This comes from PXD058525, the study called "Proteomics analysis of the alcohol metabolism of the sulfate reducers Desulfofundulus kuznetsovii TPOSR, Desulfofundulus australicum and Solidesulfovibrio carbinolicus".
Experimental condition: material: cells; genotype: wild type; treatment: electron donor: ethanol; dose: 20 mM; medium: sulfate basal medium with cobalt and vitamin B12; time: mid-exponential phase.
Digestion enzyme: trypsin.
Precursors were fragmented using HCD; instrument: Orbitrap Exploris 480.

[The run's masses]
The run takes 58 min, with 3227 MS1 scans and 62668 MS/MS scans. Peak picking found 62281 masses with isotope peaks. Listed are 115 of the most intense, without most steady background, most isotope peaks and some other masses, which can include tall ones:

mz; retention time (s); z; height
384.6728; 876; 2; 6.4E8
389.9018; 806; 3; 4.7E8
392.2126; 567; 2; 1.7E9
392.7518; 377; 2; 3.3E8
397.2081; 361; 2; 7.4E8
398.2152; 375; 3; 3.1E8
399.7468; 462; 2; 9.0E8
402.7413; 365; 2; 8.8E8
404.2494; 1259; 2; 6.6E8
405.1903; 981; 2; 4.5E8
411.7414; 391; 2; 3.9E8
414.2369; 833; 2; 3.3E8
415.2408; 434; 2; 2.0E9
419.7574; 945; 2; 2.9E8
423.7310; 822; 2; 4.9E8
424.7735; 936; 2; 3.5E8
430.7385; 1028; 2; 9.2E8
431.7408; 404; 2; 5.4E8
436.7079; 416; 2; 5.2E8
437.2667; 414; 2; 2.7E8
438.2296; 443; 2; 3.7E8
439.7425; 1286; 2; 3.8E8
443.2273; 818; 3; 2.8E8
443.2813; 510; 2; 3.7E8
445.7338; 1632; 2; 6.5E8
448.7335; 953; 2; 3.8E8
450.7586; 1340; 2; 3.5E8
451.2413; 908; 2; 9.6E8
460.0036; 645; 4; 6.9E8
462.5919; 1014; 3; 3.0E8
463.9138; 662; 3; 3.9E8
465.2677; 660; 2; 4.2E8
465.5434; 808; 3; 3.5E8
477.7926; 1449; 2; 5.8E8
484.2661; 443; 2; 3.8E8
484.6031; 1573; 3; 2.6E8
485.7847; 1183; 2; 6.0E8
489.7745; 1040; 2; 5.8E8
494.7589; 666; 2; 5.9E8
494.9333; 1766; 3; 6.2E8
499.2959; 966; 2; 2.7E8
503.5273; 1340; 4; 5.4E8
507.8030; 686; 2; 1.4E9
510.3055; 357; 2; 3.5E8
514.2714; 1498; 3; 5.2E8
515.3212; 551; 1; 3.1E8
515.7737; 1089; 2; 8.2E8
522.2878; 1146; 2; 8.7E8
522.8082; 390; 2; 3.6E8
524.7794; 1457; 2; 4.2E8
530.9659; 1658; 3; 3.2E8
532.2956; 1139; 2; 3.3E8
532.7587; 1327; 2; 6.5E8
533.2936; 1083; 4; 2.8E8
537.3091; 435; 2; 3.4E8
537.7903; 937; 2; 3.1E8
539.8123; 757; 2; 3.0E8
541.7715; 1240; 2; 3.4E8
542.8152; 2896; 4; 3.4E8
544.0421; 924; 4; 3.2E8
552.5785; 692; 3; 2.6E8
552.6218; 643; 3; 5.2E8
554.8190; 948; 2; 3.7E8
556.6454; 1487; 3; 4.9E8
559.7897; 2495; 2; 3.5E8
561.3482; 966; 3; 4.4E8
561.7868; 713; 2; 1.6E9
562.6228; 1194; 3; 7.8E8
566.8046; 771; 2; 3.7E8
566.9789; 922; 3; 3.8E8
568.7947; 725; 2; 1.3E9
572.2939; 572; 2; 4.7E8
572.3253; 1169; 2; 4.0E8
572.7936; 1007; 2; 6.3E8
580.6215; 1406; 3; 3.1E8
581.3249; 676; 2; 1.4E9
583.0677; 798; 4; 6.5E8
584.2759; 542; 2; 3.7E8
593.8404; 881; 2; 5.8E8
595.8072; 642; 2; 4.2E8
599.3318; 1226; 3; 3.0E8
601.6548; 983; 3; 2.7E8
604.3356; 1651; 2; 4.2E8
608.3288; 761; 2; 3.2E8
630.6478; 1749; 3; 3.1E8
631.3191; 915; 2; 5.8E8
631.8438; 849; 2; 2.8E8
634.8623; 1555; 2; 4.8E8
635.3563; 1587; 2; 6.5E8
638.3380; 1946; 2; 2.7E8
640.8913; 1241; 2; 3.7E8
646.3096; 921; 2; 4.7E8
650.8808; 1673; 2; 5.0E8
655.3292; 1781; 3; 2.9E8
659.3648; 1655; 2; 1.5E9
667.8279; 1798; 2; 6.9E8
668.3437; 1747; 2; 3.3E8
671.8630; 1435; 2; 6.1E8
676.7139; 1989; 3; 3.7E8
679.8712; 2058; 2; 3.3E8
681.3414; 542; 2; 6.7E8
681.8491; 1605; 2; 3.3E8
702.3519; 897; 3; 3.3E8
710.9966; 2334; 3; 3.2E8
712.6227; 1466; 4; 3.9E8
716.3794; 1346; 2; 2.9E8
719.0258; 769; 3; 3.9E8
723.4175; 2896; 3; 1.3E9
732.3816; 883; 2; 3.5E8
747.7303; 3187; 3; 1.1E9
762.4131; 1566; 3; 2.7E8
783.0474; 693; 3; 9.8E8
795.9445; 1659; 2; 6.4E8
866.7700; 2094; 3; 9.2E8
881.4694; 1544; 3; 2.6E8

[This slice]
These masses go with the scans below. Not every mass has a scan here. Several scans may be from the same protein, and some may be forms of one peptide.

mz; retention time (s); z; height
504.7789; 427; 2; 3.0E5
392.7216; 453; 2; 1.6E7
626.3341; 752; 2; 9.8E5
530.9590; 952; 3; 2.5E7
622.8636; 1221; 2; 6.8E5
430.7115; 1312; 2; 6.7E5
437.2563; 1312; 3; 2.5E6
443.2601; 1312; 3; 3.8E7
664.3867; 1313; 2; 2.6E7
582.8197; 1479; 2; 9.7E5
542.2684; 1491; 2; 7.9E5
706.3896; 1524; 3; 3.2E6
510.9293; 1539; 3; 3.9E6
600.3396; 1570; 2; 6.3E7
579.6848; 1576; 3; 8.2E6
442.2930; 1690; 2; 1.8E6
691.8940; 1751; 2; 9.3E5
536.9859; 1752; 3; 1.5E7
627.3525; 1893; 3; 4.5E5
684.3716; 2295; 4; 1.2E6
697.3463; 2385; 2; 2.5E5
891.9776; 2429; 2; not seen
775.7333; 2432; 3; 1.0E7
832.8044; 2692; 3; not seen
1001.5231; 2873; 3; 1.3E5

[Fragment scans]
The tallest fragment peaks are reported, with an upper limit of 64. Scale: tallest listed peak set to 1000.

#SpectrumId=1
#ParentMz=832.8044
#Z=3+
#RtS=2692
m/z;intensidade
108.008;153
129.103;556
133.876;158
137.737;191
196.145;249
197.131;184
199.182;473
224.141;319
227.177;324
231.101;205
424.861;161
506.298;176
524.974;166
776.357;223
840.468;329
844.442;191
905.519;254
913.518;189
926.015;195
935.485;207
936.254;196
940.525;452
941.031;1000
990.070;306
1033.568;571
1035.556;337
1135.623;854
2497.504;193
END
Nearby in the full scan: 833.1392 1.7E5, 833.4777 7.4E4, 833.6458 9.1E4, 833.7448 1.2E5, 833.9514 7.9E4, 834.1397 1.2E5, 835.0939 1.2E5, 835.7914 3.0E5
Matched peaks: 844.442 y8 | 840.468 y16++ | 940.525 y18++ +AE | 1033.568 y20++ +SV | 1135.623 y22++ +GF | 227.177 b2 +LL | 199.182 a2 | 941.031 y18++ isotope
Peptide matches:
1. LLGFSVAEALARPLDVGLTPDSVR 60%
2. something unlisted 40%
Protein: histidine kinase (C3Y92_11845, A0A4P6HMM2, Solidesulfovibrio carbinolicus), if the peptide is right

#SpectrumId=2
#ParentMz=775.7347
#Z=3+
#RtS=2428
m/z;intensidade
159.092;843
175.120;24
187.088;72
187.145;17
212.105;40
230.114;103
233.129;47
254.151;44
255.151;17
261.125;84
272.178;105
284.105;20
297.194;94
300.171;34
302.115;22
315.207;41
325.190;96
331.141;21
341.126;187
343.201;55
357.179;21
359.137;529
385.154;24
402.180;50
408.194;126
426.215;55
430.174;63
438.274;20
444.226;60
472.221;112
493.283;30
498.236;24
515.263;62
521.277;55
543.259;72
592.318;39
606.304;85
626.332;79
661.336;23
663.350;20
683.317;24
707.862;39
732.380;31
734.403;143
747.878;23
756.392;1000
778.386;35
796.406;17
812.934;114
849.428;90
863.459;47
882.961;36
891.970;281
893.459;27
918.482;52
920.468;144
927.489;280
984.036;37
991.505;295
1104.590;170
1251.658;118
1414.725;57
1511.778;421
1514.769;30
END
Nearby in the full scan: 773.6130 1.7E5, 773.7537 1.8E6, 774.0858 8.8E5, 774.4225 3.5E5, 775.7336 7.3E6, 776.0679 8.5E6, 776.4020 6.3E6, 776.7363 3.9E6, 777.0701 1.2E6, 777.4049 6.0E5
Matched peaks: 175.120 y1 +R | 606.304 y6 | 734.403 y7 +K | 849.428 y8 +D | 920.468 y9 +A | 991.505 y10 +A | 1104.590 y11 +I | 1251.658 y12 +F | 626.332 y12++ | 1414.725 y13 +Y | 707.862 y13++ | 1511.778 y14 +P | 756.392 y14++ | 812.934 y15++ +I | 863.459 y16++ +T | 891.970 y17++ +G | 927.489 y18++ +A | 984.036 y19++ +I | 359.137 b3 +GDW | 472.221 b4 +I | 543.259 b5 +A | 747.878 y14-NH3++ | 882.961 y17-H2O++ | 918.482 y18-H2O++ | 341.126 b3-H2O | 683.317 b7-H2O | 796.406 b8-H2O | 893.459 b9-H2O | 331.141 a3 | 444.226 a4 | 515.263 a5 | 212.105 int. AGT-H2O | 230.114 int. AGT | 233.129 int. PY-CO | 261.125 int. PY | 272.178 int. WI-CO | 300.171 int. WI | 302.115 int. DW | 343.201 int. IAGT | 408.194 int. PYF | 521.277 int. IPYF | 592.318 int. PYFIA | 663.350 int. PYFIAA | 159.092 immonium W
Peptide matches:
1. GDWIAGTIPYFIAADKGGMVSR 99%
Protein: Uncharacterized protein (C3Y92_01315, A0A4P6HLI5, Solidesulfovibrio carbinolicus)

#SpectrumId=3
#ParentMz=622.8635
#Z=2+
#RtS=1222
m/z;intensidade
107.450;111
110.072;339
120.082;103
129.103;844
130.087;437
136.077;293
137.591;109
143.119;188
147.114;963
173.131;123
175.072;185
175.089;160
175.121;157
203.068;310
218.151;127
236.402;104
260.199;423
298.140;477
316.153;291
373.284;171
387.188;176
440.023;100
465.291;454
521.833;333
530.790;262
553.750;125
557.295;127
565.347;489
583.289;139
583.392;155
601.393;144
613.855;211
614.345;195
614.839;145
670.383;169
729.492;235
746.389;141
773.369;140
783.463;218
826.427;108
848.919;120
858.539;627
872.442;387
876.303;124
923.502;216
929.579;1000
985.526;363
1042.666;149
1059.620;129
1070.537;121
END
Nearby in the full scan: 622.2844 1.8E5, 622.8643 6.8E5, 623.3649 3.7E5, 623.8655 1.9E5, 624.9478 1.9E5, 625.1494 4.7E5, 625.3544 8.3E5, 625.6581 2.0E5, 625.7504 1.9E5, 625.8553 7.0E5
Matched peaks: 147.114 y1 +K | 260.199 y2 +L | 373.284 y3 +L | 601.393 y5 +EV | 729.492 y6 +K | 858.539 y7 +E | 929.579 y8 +A | 465.291 y8++ | 1042.666 y9 +L | 521.833 y9++ | 565.347 y10++ +S | 203.068 b2 +DS | 316.153 b3 +L | 387.188 b4 +A | 773.369 b7 +EKE | 872.442 b8 +V | 985.526 b9 +L | 129.103 y1-H2O | 130.087 y1-NH3 | 583.392 y5-H2O | 298.140 b3-H2O | 175.072 a2 | 613.855 precursor-H2O++ | 614.345 precursor-NH3++
Peptide matches:
1. DSLAEKEVLLK 99%
Protein: histidine kinase (C3Y92_11845, A0A4P6HMM2, Solidesulfovibrio carbinolicus)

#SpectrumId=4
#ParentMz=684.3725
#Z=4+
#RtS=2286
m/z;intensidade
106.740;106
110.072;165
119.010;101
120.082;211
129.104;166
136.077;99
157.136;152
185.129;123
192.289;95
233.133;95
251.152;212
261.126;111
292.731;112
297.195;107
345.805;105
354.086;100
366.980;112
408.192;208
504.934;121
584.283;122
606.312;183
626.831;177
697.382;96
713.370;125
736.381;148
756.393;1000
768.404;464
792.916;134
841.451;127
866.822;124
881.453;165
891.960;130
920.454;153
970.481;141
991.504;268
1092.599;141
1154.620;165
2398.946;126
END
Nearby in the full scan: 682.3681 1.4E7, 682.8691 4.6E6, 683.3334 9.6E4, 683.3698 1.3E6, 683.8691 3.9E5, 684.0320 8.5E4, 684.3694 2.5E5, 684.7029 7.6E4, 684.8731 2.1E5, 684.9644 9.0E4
Compared with scan 2, this peptide measures about 409.28 Da heavier. Recurring here: scan 2's y6, y9, y10, y14++ and y17++. Moved by the same mass: that scan's b3 to 768.404 (b7 here).
Matched peaks: 606.312 y6 | 920.454 y9 +ADK | 991.504 y10 +A | 756.393 y14++ | 891.960 y17++ +GTI | 185.129 b2 +AL | 768.404 b7 | 1092.599 b11-H2O | 157.136 a2 | 261.126 int. PY | 408.192 int. PYF | 584.283 int. PKGDW | 120.082 immonium F | 136.077 immonium Y
Peptide matches:
1. ALPKGDWIAGTIPYFIAADKGGMVSR 90%
Protein: Uncharacterized protein (C3Y92_01315, A0A4P6HLI5, Solidesulfovibrio carbinolicus)

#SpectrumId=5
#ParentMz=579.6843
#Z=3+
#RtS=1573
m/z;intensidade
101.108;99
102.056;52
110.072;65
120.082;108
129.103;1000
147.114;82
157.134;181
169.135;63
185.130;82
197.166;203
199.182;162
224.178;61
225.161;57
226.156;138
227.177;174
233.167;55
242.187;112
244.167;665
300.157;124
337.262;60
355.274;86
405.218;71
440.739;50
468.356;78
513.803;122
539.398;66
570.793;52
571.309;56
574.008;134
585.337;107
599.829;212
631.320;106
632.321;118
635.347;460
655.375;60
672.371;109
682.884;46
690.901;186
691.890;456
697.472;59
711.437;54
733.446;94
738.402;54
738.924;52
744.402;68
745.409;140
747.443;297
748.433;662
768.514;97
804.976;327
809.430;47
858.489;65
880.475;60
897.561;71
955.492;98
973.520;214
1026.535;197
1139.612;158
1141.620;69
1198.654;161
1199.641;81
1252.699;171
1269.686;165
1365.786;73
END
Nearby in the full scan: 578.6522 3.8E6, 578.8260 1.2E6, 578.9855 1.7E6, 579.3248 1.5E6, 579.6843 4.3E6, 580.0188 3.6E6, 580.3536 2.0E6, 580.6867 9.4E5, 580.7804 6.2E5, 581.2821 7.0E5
Matched peaks: 147.114 y1 +K | 244.167 y2 +P | 697.472 y6 | 768.514 y7 +A | 897.561 y8 +E | 513.803 y9++ +E | 1141.620 y10 +D | 1198.654 y11 +G | 599.829 y11++ | 1269.686 y12 +A | 635.347 y12++ | 691.890 y13++ +L | 748.433 y14++ +L | 804.976 y15++ +L | 242.187 b2 +KL | 355.274 b3 +L | 468.356 b4 +L | 539.398 b5 +A | 711.437 b7 +GD | 655.375 b12++ | 690.901 b13++ +A | 747.443 b14++ +L | 129.103 y1-H2O | 226.156 y2-H2O | 682.884 y13-H2O++ | 224.178 b2-H2O | 225.161 b2-NH3 | 337.262 b3-H2O | 169.135 b3-H2O++ | 738.924 b14-NH3++ | 101.108 a1 | 574.008 precursor-NH3+++ | 157.134 int. LA-CO | 185.130 int. LA | 199.182 int. LL-CO | 227.177 int. LL | 102.056 immonium E
Peptide matches:
1. KLLLAGDEEALRALPK 99%
Protein: Uncharacterized protein (C3Y92_01315, A0A4P6HLI5, Solidesulfovibrio carbinolicus)

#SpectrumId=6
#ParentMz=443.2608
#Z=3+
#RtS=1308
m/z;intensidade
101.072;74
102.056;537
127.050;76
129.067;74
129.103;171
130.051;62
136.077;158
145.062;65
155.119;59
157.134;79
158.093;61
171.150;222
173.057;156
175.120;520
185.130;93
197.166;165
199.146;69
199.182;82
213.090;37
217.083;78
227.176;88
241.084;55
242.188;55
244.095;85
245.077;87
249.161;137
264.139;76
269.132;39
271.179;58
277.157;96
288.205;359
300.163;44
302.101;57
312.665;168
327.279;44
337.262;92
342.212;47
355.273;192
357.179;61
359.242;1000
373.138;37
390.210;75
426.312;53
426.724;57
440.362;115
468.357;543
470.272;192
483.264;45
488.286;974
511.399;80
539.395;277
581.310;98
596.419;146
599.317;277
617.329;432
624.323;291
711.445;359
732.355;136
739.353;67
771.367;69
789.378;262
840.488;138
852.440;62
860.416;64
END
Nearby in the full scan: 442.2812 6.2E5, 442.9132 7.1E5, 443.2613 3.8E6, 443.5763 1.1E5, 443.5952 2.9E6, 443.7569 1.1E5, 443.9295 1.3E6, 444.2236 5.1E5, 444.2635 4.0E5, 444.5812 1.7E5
Compared with scan 5, this peptide measures about 409.27 Da lighter. The peaks in common include scan 5's b2, b3, b4, b5 and b7. Shifted by that mass: that scan's y6 to 288.205 (y2 here), y7 to 359.242 (y3 here), y8 to 488.286 (y4 here), y10 to 732.355 (y6 here), y11 to 789.378 (y7 here).
Matched peaks: 175.120 y1 +R | 288.205 y2 +L | 359.242 y3 +A | 488.286 y4 +E | 617.329 y5 +E | 732.355 y6 +D | 789.378 y7 +G | 860.416 y8 +A | 242.188 b2 +KL | 355.273 b3 +L | 468.357 b4 +L | 539.395 b5 +A | 596.419 b6 +G | 711.445 b7 +D | 840.488 b8 +E | 158.093 y1-NH3 | 271.179 y2-NH3 | 342.212 y3-NH3 | 470.272 y4-H2O | 599.317 y5-H2O | 300.163 y5-H2O++ | 771.367 y7-H2O | 337.262 b3-H2O | 327.279 a3 | 440.362 a4 | 511.399 a5 | 101.072 int. AG-CO | 129.067 int. AG | 145.062 int. GD-CO | 157.134 int. LA-CO | 173.057 int. GD | 185.130 int. LA | 199.182 int. LL-CO | 217.083 int. DE-CO | 227.176 int. LL | 244.095 int. AGD | 245.077 int. DE | 302.101 int. GDE | 357.179 int. LAGD | 373.138 int. AGDE | 102.056 immonium E
Peptide matches:
1. KLLLAGDEEALR 99%
Protein: Uncharacterized protein (C3Y92_01315, A0A4P6HLI5, Solidesulfovibrio carbinolicus)
Probably mixed in: VVYLLDPHGASR (3+), giving 199.146 b2 | 390.210 y4 | 624.323 y6 | 739.353 y7 | 852.440 y8

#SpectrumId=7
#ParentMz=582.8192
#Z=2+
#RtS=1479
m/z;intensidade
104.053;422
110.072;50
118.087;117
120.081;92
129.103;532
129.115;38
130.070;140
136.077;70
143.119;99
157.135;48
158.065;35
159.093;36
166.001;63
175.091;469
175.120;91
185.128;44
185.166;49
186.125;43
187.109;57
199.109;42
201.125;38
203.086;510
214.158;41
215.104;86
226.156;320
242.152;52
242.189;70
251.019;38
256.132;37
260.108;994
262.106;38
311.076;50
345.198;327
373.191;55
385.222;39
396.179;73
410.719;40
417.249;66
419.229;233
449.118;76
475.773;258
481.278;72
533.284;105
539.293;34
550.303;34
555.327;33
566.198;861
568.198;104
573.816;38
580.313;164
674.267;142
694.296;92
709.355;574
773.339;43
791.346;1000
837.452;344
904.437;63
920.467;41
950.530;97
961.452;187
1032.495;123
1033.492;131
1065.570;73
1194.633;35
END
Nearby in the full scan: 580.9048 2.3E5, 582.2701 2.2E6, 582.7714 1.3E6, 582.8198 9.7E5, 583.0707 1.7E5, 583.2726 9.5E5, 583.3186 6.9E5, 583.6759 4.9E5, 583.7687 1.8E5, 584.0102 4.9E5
Matched peaks: 175.120 y1 +R | 417.249 y3 +LE | 580.313 y4 +Y | 709.355 y5 +E | 837.452 y6 +K | 419.229 y6++ | 950.530 y7 +I | 475.773 y7++ | 1065.570 y8 +D | 533.284 y8++ | 215.104 b2 +VD | 410.719 y6-NH3++ | 187.109 a2 | 573.816 precursor-H2O++ | 129.115 immonium R | 136.077 immonium Y
Peptide matches:
1. VDIKEYLER 99%
Protein: histidine kinase (C3Y92_11845, A0A4P6HMM2, Solidesulfovibrio carbinolicus)

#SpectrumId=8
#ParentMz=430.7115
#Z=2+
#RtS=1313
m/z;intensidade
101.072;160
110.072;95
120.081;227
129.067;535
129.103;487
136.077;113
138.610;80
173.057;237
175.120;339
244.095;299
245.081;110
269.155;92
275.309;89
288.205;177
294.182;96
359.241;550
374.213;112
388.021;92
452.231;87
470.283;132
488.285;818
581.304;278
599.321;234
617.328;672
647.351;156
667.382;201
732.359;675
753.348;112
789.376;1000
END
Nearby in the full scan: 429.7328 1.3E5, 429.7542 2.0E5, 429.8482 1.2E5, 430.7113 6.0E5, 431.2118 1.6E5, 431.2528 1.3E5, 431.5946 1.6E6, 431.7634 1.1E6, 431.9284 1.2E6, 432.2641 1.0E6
Compared with scan 6, this peptide measures about 467.35 Da lighter. The two peak together, so the shorter may have broken off the longer in the ion source. Recurring here: scan 6's y1, y2, y3, y4, y5, y6 and y7. Moved by the same mass: that scan's b6 to 129.067 (b2 here), b7 to 244.095 (b3 here).
Matched peaks: 175.120 y1 +R | 288.205 y2 +L | 359.241 y3 +A | 488.285 y4 +E | 617.328 y5 +E | 732.359 y6 +D | 789.376 y7 +G | 129.067 b2 +AG | 244.095 b3 +D | 599.321 y5-H2O | 101.072 a2 | 173.057 int. GD | 245.081 int. DE
Peptide matches:
1. AGDEEALR 99%
Protein: Uncharacterized protein (C3Y92_01315, A0A4P6HLI5, Solidesulfovibrio carbinolicus)

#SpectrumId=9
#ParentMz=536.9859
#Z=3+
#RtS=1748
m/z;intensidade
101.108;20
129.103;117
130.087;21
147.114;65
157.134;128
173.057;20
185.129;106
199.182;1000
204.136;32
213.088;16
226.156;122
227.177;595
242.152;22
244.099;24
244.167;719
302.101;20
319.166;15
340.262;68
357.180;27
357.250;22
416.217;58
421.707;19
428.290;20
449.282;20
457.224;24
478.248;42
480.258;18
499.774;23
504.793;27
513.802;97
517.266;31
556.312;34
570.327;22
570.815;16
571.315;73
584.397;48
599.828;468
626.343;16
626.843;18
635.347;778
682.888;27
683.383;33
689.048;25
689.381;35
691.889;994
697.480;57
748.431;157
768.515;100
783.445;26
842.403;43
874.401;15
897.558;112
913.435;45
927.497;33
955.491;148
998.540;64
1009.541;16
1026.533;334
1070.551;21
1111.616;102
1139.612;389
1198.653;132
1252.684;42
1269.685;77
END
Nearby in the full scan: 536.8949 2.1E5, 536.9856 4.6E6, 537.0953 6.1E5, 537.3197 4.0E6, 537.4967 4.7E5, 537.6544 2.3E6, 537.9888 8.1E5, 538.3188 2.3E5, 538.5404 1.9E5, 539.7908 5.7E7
Against scan 5, this peptide measures about 128.10 Da lighter. The peaks in common include scan 5's y8, y9++, y11, y11++, y12, y12++, y13++ and y14++. Shifted by that mass, divided by the ion's charge: that scan's b3 to 227.177 (b2 here), b4 to 340.262 (b3 here), b13++ to 626.843 (b12++ here).
Matched peaks: 147.114 y1 +K | 244.167 y2 +P | 357.250 y3 +L | 428.290 y4 +A | 584.397 y5 +R | 697.480 y6 +L | 768.515 y7 +A | 897.558 y8 +E | 449.282 y8++ | 513.802 y9++ +E | 571.315 y10++ +D | 1198.653 y11 +G | 599.828 y11++ | 1269.685 y12 +A | 635.347 y12++ | 691.889 y13++ +L | 748.431 y14++ +L | 227.177 b2 +LL | 340.262 b3 +L | 1252.684 b12 | 626.843 b12++ | 129.103 y1-H2O | 130.087 y1-NH3 | 226.156 y2-H2O | 504.793 y9-H2O++ | 626.343 y12-H2O++ | 682.888 y13-H2O++ | 199.182 a2 | 157.134 int. LA-CO | 173.057 int. GD | 185.129 int. LA | 242.152 int. LAG | 302.101 int. GDE | 357.180 int. LAGD | 101.108 immonium K | 683.383 y13-H2O++ isotope
Peptide matches:
1. LLLAGDEEALRALPK 99%
Protein: Uncharacterized protein (C3Y92_01315, A0A4P6HLI5, Solidesulfovibrio carbinolicus)

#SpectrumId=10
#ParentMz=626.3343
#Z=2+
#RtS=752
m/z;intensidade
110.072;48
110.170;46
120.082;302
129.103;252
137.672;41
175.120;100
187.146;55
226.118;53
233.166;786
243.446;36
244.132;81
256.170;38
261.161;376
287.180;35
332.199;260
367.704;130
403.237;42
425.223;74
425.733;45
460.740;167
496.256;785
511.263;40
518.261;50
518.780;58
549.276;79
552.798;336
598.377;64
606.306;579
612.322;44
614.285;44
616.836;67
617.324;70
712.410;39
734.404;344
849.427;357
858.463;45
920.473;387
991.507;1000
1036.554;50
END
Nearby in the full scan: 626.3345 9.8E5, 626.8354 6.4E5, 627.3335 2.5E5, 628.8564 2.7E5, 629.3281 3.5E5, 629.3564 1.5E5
Relative to scan 2, the neutral mass is about 1073.53 Da lighter. The peaks in common include that scan's y1, y6, y7, y8, y9 and y10.
Matched peaks: 175.120 y1 +R | 549.276 y5 | 606.306 y6 +G | 734.404 y7 +K | 367.704 y7++ | 849.427 y8 +D | 425.223 y8++ | 920.473 y9 +A | 460.740 y9++ | 991.507 y10 +A | 496.256 y10++ | 552.798 y11++ +I | 261.161 b2 +FI | 332.199 b3 +A | 403.237 b4 +A | 518.261 b5 +D | 233.166 a2 | 617.324 precursor-H2O++ | 244.132 int. DK | 120.082 immonium F
Peptide matches:
1. FIAADKGGMVSR 99%
Protein: Uncharacterized protein (C3Y92_01315, A0A4P6HLI5, Solidesulfovibrio carbinolicus)

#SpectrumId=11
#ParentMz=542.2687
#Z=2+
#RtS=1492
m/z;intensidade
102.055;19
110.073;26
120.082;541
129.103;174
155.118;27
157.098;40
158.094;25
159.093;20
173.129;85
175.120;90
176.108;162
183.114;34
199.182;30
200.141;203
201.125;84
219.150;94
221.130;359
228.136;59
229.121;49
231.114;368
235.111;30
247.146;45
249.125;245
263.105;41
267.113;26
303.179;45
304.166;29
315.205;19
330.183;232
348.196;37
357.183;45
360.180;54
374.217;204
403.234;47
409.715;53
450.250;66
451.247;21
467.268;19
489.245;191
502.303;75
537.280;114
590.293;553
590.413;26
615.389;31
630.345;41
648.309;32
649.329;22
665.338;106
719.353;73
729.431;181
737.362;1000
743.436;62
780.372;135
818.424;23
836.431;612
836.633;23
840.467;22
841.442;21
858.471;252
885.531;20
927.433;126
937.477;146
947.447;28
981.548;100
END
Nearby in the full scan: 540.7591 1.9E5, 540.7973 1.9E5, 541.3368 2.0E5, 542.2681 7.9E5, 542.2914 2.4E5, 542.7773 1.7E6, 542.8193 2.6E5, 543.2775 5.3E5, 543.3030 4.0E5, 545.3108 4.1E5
Matched peaks: 175.120 y1 +R | 450.250 y4 +GAF | 537.280 y5 +S | 665.338 y6 +Q | 780.372 y7 +D | 927.433 y8 +F | 157.098 b2 +GV | 304.166 b3 +F | 158.094 y1-NH3 | 648.309 y6-NH3 | 129.103 a2 | 120.082 immonium F
Peptide matches:
1. GVFDQSGAFR 99%
Protein: histidine kinase (C3Y92_11845, A0A4P6HMM2, Solidesulfovibrio carbinolicus)

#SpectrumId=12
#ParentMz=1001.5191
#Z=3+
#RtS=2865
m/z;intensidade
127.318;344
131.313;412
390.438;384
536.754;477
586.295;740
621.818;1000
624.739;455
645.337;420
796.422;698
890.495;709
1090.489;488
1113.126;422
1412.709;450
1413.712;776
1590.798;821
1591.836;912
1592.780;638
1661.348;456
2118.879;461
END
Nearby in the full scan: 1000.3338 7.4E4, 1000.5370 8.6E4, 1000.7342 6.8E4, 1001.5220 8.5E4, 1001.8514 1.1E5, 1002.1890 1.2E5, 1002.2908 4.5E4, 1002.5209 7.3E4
Matched peaks: 890.495 y8 | 1590.798 y15 | 536.754 b10++ | 586.295 b11++ +V | 621.818 b12++ +A | 1412.709 b14 +AV
Peptide matches:
1. RLDGGMIEAEVAAVPFDINGGPGALVFMR 60%
2. something unlisted 40%
Protein: histidine kinase (C3Y92_11845, A0A4P6HMM2, Solidesulfovibrio carbinolicus), if the peptide is right

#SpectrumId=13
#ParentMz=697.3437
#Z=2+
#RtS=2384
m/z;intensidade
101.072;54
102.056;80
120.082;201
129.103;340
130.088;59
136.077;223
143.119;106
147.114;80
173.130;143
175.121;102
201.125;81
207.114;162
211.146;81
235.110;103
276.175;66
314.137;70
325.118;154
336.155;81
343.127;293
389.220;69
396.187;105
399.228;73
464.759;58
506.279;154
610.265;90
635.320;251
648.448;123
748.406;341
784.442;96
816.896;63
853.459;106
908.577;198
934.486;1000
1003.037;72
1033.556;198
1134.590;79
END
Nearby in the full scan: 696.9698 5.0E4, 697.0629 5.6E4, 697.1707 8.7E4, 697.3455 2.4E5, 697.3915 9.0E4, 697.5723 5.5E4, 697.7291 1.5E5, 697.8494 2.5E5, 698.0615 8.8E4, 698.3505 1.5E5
Matched peaks: 175.121 y1 +R | 506.279 y4 +SMI | 635.320 y5 +E | 748.406 y6 +L | 934.486 y7 +W | 1033.556 y8 +V | 1134.590 y9 +T | 343.127 b4-H2O | 173.130 int. TV-CO | 201.125 int. TV | 102.056 immonium E
Peptide matches:
1. DGSTVWLESMIR 90%
Protein: histidine kinase (C3Y92_11845, A0A4P6HMM2, Solidesulfovibrio carbinolicus)

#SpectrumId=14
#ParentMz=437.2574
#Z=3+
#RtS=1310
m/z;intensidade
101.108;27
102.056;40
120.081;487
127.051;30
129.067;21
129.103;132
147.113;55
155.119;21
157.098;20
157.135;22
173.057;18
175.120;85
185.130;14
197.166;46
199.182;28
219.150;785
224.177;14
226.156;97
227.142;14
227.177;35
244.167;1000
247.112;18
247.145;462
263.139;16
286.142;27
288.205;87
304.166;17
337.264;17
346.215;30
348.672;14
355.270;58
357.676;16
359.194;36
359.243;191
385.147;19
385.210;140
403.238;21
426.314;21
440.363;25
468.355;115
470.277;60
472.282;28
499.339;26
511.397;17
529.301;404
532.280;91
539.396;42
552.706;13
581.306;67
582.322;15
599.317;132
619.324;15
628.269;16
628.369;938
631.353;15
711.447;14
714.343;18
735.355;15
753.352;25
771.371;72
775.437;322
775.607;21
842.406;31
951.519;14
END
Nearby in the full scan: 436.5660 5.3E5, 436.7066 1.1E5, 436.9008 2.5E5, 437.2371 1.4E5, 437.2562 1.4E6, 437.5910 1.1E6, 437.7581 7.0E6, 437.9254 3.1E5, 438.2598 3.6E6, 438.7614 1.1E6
Against scan 6, this peptide measures about 18.01 Da lighter. The peaks in common include scan 6's b3, b4, b5, b7, y1, y2 and y3. Shifted by that mass: scan 6's y4 to 470.277, y5 to 599.317, y6 to 714.343, y7 to 771.371, y8 to 842.406.
Matched peaks: 175.120 y1 +R | 288.205 y2 +L | 359.243 y3 +A | 470.277 y4 +E(-18.01) | 599.317 y5 +E | 714.343 y6 +D | 357.676 y6++ | 771.371 y7 +G | 842.406 y8 +A | 355.270 b3 +KLL | 468.355 b4 +L | 539.396 b5 +A | 711.447 b7 +GD | 951.519 b9 +EE(-18.01) | 581.306 y5-H2O | 348.672 y6-H2O++ | 753.352 y7-H2O | 582.322 y11-H2O++ | 224.177 b2-H2O | 337.264 b3-H2O | 101.108 a1 | 440.363 a4 | 511.397 a5 | 102.056 immonium E
Peptide matches:
1. KLLLAGDEE(-18.01)ALR 70%
2. KLLLAGDE(-18.01)EALR 20%
Localization is not certain.
Protein: Uncharacterized protein (C3Y92_01315, A0A4P6HLI5, Solidesulfovibrio carbinolicus)

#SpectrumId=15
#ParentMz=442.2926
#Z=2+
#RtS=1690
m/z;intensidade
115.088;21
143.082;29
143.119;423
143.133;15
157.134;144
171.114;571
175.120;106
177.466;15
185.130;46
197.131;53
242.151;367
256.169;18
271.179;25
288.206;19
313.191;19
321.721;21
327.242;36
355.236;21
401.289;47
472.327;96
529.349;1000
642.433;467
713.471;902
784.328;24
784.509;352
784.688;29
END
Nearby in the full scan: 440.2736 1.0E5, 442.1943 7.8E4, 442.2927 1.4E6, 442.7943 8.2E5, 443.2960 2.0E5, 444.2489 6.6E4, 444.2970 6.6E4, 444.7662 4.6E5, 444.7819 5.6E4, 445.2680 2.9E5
Matched peaks: 175.120 y1 +R | 288.206 y2 +L | 401.289 y3 +L | 472.327 y4 +A | 529.349 y5 +G | 642.433 y6 +L | 321.721 y6++ | 713.471 y7 +A | 784.509 y8 +A | 171.114 b2 +VA | 242.151 b3 +A | 355.236 b4 +L | 271.179 y2-NH3 | 143.119 a2 | 327.242 a4 | 115.088 int. AA-CO | 143.082 int. AA | 157.134 int. AL-CO | 185.130 int. AL | 256.169 int. AAL | 313.191 int. AALG
Peptide matches:
1. VAALGALLR 99%
Protein: 1,4-dihydroxy-6-naphtoate synthase (mqnD, A0A4P6HKP0, Solidesulfovibrio carbinolicus)

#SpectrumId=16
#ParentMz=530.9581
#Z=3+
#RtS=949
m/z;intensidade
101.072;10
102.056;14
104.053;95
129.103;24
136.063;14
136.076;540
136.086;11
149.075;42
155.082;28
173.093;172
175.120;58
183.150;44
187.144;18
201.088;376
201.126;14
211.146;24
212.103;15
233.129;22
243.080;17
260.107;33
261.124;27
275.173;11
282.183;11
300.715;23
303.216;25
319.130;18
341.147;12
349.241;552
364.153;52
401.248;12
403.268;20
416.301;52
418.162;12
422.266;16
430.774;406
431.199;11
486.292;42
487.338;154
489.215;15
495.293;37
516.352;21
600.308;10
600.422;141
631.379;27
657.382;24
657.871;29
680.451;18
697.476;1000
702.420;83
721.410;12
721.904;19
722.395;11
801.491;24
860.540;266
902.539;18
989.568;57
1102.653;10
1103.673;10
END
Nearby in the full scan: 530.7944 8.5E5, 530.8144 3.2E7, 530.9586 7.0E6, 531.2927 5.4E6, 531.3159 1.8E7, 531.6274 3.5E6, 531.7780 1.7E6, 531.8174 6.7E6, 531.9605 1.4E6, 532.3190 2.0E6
Matched peaks: 275.173 y2 +QK | 403.268 y3 +K | 516.352 y4 +I | 631.379 y5 +D | 702.420 y6 +A | 801.491 y7 +V | 401.248 y7++ | 902.539 y8 +T | 989.568 y9 +S | 495.293 y9++ | 1102.653 y10 +I | 260.107 b2 +MQ | 489.215 b4 +QT | 129.103 y1-H2O | 657.382 y12-H2O++ | 657.871 y12-NH3++ | 721.410 y13-H2O++ | 721.904 y13-NH3++ | 243.080 b2-NH3 | 101.072 immonium Q | 104.053 immonium M
Peptide matches:
1. MQQTISTVADIKQK 90%
Protein: Uncharacterized protein (C3Y92_01315, A0A4P6HLI5, Solidesulfovibrio carbinolicus)
Probably mixed in: AEYPLAIKR (2+), giving 175.120 y1 | 201.088 b2 | 303.216 y2 | 364.153 b3 | 416.301 y3 | 487.338 y4 | 600.422 y5 | 697.476 y6 | 860.540 y7

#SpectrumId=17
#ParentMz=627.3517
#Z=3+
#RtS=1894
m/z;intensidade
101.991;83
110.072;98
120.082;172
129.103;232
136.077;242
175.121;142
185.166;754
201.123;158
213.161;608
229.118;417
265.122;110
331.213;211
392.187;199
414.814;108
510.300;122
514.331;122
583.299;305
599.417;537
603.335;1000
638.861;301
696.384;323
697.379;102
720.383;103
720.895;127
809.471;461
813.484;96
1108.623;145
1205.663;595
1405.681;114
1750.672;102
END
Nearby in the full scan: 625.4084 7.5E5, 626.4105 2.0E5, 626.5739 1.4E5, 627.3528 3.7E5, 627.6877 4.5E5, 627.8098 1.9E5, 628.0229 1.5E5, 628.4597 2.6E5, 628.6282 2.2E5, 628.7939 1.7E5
Matched peaks: 175.121 y1 +R | 331.213 y3 +GV | 583.299 y5 +HD | 696.384 y6 +I | 809.471 y7 +L | 1108.623 y10 +DAI | 1205.663 y11 +P | 603.335 y11++ | 638.861 y12++ +A | 720.383 y13++ +Y | 213.161 b2 +LV | 185.166 a2 | 201.123 int. VE-CO | 229.118 int. VE | 392.187 int. VEY | 510.300 int. PDAIL | 110.072 immonium H | 136.077 immonium Y
Peptide matches:
1. LVVEYAPDAILIHDGVR 99%
Protein: histidine kinase (C3Y92_11845, A0A4P6HMM2, Solidesulfovibrio carbinolicus)

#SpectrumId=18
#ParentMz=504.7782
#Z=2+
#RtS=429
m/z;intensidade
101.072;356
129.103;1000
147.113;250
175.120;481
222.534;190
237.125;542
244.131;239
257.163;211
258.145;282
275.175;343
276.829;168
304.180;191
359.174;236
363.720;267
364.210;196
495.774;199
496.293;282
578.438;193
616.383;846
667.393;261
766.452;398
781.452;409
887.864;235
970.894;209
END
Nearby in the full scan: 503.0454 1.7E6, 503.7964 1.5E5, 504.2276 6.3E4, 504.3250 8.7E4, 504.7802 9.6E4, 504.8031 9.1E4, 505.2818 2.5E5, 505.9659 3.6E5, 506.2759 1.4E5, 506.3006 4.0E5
Matched peaks: nothing assigned
Peptide matches: unknown

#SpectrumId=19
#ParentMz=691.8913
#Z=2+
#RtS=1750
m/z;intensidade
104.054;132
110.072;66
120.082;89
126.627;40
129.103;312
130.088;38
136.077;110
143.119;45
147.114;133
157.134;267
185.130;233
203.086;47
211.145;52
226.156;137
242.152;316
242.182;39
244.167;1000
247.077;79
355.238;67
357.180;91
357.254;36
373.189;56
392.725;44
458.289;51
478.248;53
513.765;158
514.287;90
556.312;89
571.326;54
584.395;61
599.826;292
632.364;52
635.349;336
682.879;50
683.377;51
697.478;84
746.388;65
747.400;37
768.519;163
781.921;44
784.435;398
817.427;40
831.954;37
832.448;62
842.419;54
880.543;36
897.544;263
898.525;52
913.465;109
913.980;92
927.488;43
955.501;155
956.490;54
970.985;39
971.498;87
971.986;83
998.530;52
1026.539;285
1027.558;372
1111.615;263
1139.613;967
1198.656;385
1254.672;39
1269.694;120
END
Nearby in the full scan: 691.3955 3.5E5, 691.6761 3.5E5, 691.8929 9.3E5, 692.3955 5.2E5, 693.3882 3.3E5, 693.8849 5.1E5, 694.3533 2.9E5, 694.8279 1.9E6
Compared with scan 9, this peptide measures about 226.17 Da lighter. The two peak together, so the shorter may have broken off the longer in the ion source. The peaks in common include scan 9's y6, y7, y8, y10++, y11, y11++, y12 and y12++. Shifted by that mass, divided by the ion's charge: that scan's b12 to 1026.539 (b10 here), b12++ to 513.765 (b10++ here).
Matched peaks: 147.114 y1 +K | 244.167 y2 +P | 357.254 y3 +L | 584.395 y5 +RA | 697.478 y6 +L | 768.519 y7 +A | 897.544 y8 +E | 571.326 y10++ +DE | 1198.656 y11 +G | 599.826 y11++ | 1269.694 y12 +A | 635.349 y12++ | 185.130 b2 +LA | 242.152 b3 +G | 357.180 b4 +D | 955.501 b9 | 478.248 b9++ | 1026.539 b10 +A | 513.765 b10++ | 1139.613 b11 +L | 129.103 y1-H2O | 130.088 y1-NH3 | 226.156 y2-H2O | 880.543 y8-NH3 | 157.134 a2 | 998.530 a10 | 1111.615 a11 | 682.879 precursor-H2O++ | 683.377 precursor-NH3++ | 211.145 int. LP
Peptide matches:
1. LAGDEEALRALPK 99%
Protein: Uncharacterized protein (C3Y92_01315, A0A4P6HLI5, Solidesulfovibrio carbinolicus)

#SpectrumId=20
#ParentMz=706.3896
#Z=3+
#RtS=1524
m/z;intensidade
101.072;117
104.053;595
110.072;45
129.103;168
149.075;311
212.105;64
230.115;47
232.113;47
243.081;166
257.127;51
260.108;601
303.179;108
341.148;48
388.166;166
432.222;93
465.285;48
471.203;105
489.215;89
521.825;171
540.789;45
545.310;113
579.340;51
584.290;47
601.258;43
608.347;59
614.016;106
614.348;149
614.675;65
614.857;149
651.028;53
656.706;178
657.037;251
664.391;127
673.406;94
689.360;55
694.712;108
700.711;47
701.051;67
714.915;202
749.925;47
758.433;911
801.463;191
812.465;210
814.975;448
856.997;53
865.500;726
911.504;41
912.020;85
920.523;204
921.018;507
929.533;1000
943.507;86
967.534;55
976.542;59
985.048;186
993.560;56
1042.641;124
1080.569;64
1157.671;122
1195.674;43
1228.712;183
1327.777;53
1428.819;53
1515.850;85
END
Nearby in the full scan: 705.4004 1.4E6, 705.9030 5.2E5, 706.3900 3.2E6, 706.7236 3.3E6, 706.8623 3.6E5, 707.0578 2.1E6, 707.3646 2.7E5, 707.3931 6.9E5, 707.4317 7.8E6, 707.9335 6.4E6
Against scan 16, the neutral mass is about 526.29 Da heavier. Recurring here: scan 16's b2 and b4. Moved by the same mass: that scan's y2 to 801.463 (y7 here), y4 to 1042.641 (y9 here), y5 to 1157.671 (y10 here), y6 to 1228.712 (y11 here), y7 to 1327.777 (y12 here).
Matched peaks: 303.179 y3 +AGR | 432.222 y4 +E | 545.310 y5 +I | 673.406 y6 +K | 801.463 y7 +Q | 465.285 y8++ +K | 1042.641 y9 +I | 521.825 y9++ | 1157.671 y10 +D | 579.340 y10++ | 1228.712 y11 +A | 614.857 y11++ | 1327.777 y12 +V | 664.391 y12++ | 1428.819 y13 +T | 714.915 y13++ | 1515.850 y14 +S | 758.433 y14++ | 814.975 y15++ +I | 865.500 y16++ +T | 929.533 y17++ +Q | 993.560 y18++ +Q | 260.108 b2 +MQ | 388.166 b3 +Q | 489.215 b4 +T | 943.507 b17++ | 749.925 y14-NH3++ | 920.523 y17-H2O++ | 921.018 y17-NH3++ | 985.048 y18-NH3++ | 243.081 b2-NH3 | 471.203 b4-H2O | 584.290 b5-H2O | 232.113 a2 | 700.711 precursor-NH3+++ | 212.105 int. QT-H2O | 230.115 int. QT | 257.127 int. QQ | 101.072 immonium Q | 104.053 immonium M | 701.051 precursor-NH3+++ isotope
Peptide matches:
1. MQQTISTVADIKQKIEAGR 99%
Protein: Uncharacterized protein (C3Y92_01315, A0A4P6HLI5, Solidesulfovibrio carbinolicus)

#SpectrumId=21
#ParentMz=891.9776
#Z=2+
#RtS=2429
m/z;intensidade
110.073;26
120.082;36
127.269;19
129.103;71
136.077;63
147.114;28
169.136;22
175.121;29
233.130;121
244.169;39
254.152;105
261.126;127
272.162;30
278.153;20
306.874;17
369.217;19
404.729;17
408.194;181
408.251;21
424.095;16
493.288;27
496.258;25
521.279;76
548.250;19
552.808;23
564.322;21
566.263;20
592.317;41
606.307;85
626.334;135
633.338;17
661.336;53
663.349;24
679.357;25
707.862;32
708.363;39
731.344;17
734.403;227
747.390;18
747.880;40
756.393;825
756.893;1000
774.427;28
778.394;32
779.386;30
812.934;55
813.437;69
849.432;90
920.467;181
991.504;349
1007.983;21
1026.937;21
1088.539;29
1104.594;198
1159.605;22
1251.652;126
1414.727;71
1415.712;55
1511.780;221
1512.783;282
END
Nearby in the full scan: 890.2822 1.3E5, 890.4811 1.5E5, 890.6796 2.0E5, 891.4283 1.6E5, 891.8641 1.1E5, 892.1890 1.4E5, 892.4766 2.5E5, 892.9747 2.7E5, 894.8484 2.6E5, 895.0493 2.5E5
Compared with scan 10, the neutral mass is about 531.29 Da heavier. The peaks in common include scan 10's y1, y6, y7, y8, y9, y10 and y10++.
Matched peaks: 175.121 y1 +R | 606.307 y6 | 734.403 y7 +K | 849.432 y8 +D | 920.467 y9 +A | 991.504 y10 +A | 496.258 y10++ | 1104.594 y11 +I | 1251.652 y12 +F | 626.334 y12++ | 1414.727 y13 +Y | 707.862 y13++ | 1511.780 y14 +P | 756.393 y14++ | 812.934 y15++ +I | 272.162 b3 +GTI | 369.217 b4 +P | 679.357 b6 +YF | 747.390 y14-H2O++ | 747.880 y14-NH3++ | 254.152 b3-H2O | 661.336 b6-H2O | 774.427 b7-H2O | 244.169 a3 | 233.130 int. PY-CO | 261.126 int. PY | 408.194 int. PYF | 521.279 int. IPYF | 592.317 int. PYFIA | 120.082 immonium F | 136.077 immonium Y | 708.363 y13++ isotope | 756.893 y14++ isotope | 813.437 y15++ isotope | 1512.783 y14 isotope
Peptide matches:
1. GTIPYFIAADKGGMVSR 90%
Protein: Uncharacterized protein (C3Y92_01315, A0A4P6HLI5, Solidesulfovibrio carbinolicus)

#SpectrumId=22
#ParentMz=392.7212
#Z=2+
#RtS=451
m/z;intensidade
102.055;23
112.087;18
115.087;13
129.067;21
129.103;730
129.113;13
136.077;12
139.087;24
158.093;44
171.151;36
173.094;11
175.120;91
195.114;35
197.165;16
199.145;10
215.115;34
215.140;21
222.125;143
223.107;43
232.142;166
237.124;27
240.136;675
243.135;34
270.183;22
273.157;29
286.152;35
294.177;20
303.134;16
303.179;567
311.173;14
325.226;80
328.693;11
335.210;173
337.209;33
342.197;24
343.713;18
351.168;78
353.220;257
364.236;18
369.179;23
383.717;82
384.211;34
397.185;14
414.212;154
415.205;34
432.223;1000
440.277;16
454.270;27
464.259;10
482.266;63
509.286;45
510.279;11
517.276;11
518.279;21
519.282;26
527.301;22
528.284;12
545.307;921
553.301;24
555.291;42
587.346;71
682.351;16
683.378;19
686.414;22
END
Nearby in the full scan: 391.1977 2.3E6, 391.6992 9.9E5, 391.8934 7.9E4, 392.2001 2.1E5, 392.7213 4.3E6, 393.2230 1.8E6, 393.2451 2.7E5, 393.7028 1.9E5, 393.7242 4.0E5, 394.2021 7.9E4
Against scan 20, this peptide measures about 1332.72 Da lighter. Recurring here: scan 20's y3, y4 and y5.
Matched peaks: 175.120 y1 +R | 232.142 y2 +G | 303.179 y3 +A | 432.223 y4 +E | 545.307 y5 +I | 273.157 y5++ | 337.209 y6++ +K | 240.136 b2 +(-17.03)-QK | 353.220 b3 +I | 482.266 b4 +E | 553.301 b5 +A | 158.093 y1-NH3 | 215.115 y2-NH3 | 286.152 y3-NH3 | 414.212 y4-H2O | 527.301 y5-H2O | 528.284 y5-NH3 | 328.693 y6-NH3++ | 222.125 b2-H2O | 223.107 b2-NH3 | 335.210 b3-H2O | 325.226 a3 | 454.270 a4 | 383.717 precursor-H2O++ | 384.211 precursor-NH3++ | 129.067 int. AG | 215.140 int. IE-CO | 243.135 int. IE | 102.055 immonium E | 112.087 immonium R-NH3 | 129.113 immonium R
Peptide matches:
1. (-17.03)-QKIEAGR 99%
Protein: Uncharacterized protein (C3Y92_01315, A0A4P6HLI5, Solidesulfovibrio carbinolicus)

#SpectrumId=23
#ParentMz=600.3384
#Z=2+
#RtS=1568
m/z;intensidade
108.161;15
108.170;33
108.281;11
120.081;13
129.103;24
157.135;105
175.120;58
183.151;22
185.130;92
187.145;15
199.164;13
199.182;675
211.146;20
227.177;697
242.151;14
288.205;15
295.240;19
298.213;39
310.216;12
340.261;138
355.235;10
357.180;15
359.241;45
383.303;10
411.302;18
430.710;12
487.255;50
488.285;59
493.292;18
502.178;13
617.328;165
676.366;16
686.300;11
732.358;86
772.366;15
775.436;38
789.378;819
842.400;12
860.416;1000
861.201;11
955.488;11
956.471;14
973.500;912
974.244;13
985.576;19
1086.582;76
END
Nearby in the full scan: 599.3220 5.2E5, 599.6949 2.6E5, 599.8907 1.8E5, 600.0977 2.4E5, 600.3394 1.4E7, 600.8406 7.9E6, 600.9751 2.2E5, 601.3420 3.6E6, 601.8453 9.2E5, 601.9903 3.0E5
Against scan 6, the neutral mass is about 128.10 Da lighter. Recurring here: scan 6's y1, y2, y3, y4, y5, y6, y7 and y8. Shifted by that mass: scan 6's b3 to 227.177 (b2 here), b4 to 340.261 (b3 here), b5 to 411.302 (b4 here).
Matched peaks: 175.120 y1 +R | 288.205 y2 +L | 359.241 y3 +A | 488.285 y4 +E | 617.328 y5 +E | 732.358 y6 +D | 789.378 y7 +G | 860.416 y8 +A | 430.710 y8++ | 973.500 y9 +L | 487.255 y9++ | 1086.582 y10 +L | 227.177 b2 +LL | 340.261 b3 +L | 411.302 b4 +A | 842.400 y8-H2O | 955.488 y9-H2O | 956.471 y9-NH3 | 199.182 a2 | 383.303 a4 | 157.135 int. LA-CO | 185.130 int. LA | 242.151 int. LAG | 298.213 int. LLA | 355.235 int. LLAG | 357.180 int. LAGD
Peptide matches:
1. LLLAGDEEALR 99%
Protein: Uncharacterized protein (C3Y92_01315, A0A4P6HLI5, Solidesulfovibrio carbinolicus)

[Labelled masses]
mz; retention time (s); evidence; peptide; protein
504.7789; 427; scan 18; not assigned; -
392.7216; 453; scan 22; (-17.03)-QKIEAGR; Uncharacterized protein (A0A4P6HLI5)
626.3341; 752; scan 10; FIAADKGGMVSR; Uncharacterized protein (A0A4P6HLI5)
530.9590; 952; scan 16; MQQTISTVADIKQK; Uncharacterized protein (A0A4P6HLI5)
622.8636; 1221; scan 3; DSLAEKEVLLK; histidine kinase (A0A4P6HMM2)
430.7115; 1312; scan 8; AGDEEALR; Uncharacterized protein (A0A4P6HLI5)
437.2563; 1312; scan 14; KLLLAGDEE(-18.01)ALR (site uncertain); Uncharacterized protein (A0A4P6HLI5)
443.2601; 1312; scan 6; KLLLAGDEEALR; Uncharacterized protein (A0A4P6HLI5)
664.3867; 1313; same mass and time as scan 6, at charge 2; KLLLAGDEEALR; Uncharacterized protein (A0A4P6HLI5)
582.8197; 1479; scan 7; VDIKEYLER; histidine kinase (A0A4P6HMM2)
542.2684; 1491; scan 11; GVFDQSGAFR; histidine kinase (A0A4P6HMM2)
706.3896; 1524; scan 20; MQQTISTVADIKQKIEAGR; Uncharacterized protein (A0A4P6HLI5)
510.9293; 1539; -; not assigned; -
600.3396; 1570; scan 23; LLLAGDEEALR; Uncharacterized protein (A0A4P6HLI5)
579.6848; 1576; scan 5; KLLLAGDEEALRALPK; Uncharacterized protein (A0A4P6HLI5)
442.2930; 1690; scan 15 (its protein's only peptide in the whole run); VAALGALLR; mqnD (rests on one peptide)
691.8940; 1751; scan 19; LAGDEEALRALPK; Uncharacterized protein (A0A4P6HLI5)
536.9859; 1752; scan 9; LLLAGDEEALRALPK; Uncharacterized protein (A0A4P6HLI5)
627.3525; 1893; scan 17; LVVEYAPDAILIHDGVR; histidine kinase (A0A4P6HMM2)
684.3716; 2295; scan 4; ALPKGDWIAGTIPYFIAADKGGMVSR; Uncharacterized protein (A0A4P6HLI5)
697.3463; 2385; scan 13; DGSTVWLESMIR; histidine kinase (A0A4P6HMM2)
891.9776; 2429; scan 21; GTIPYFIAADKGGMVSR; Uncharacterized protein (A0A4P6HLI5)
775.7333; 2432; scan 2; GDWIAGTIPYFIAADKGGMVSR; Uncharacterized protein (A0A4P6HLI5)
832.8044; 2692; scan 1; LLGFSVAEALARPLDVGLTPDSVR (uncertain); histidine kinase (A0A4P6HMM2), if the peptide is right
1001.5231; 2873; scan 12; RLDGGMIEAEVAAVPFDINGGPGALVFMR (uncertain); histidine kinase (A0A4P6HMM2), if the peptide is right

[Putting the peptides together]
- Scans 2, 4, 5, 6, 8, 9, 10, 14, 16, 19, 20, 21, 22 and 23: 13 peptides of Uncharacterized protein (C3Y92_01315, A0A4P6HLI5, Solidesulfovibrio carbinolicus). These scans cover residues 1-57 of its 333 residues.
- Scans 3, 7, 11, 13 and 17: 5 peptides of histidine kinase (C3Y92_11845, A0A4P6HMM2, Solidesulfovibrio carbinolicus). These scans cover residues 97-113, 303-324, 470-480 and 539-547 of its 677 residues. Scans 1 and 12 may belong here too.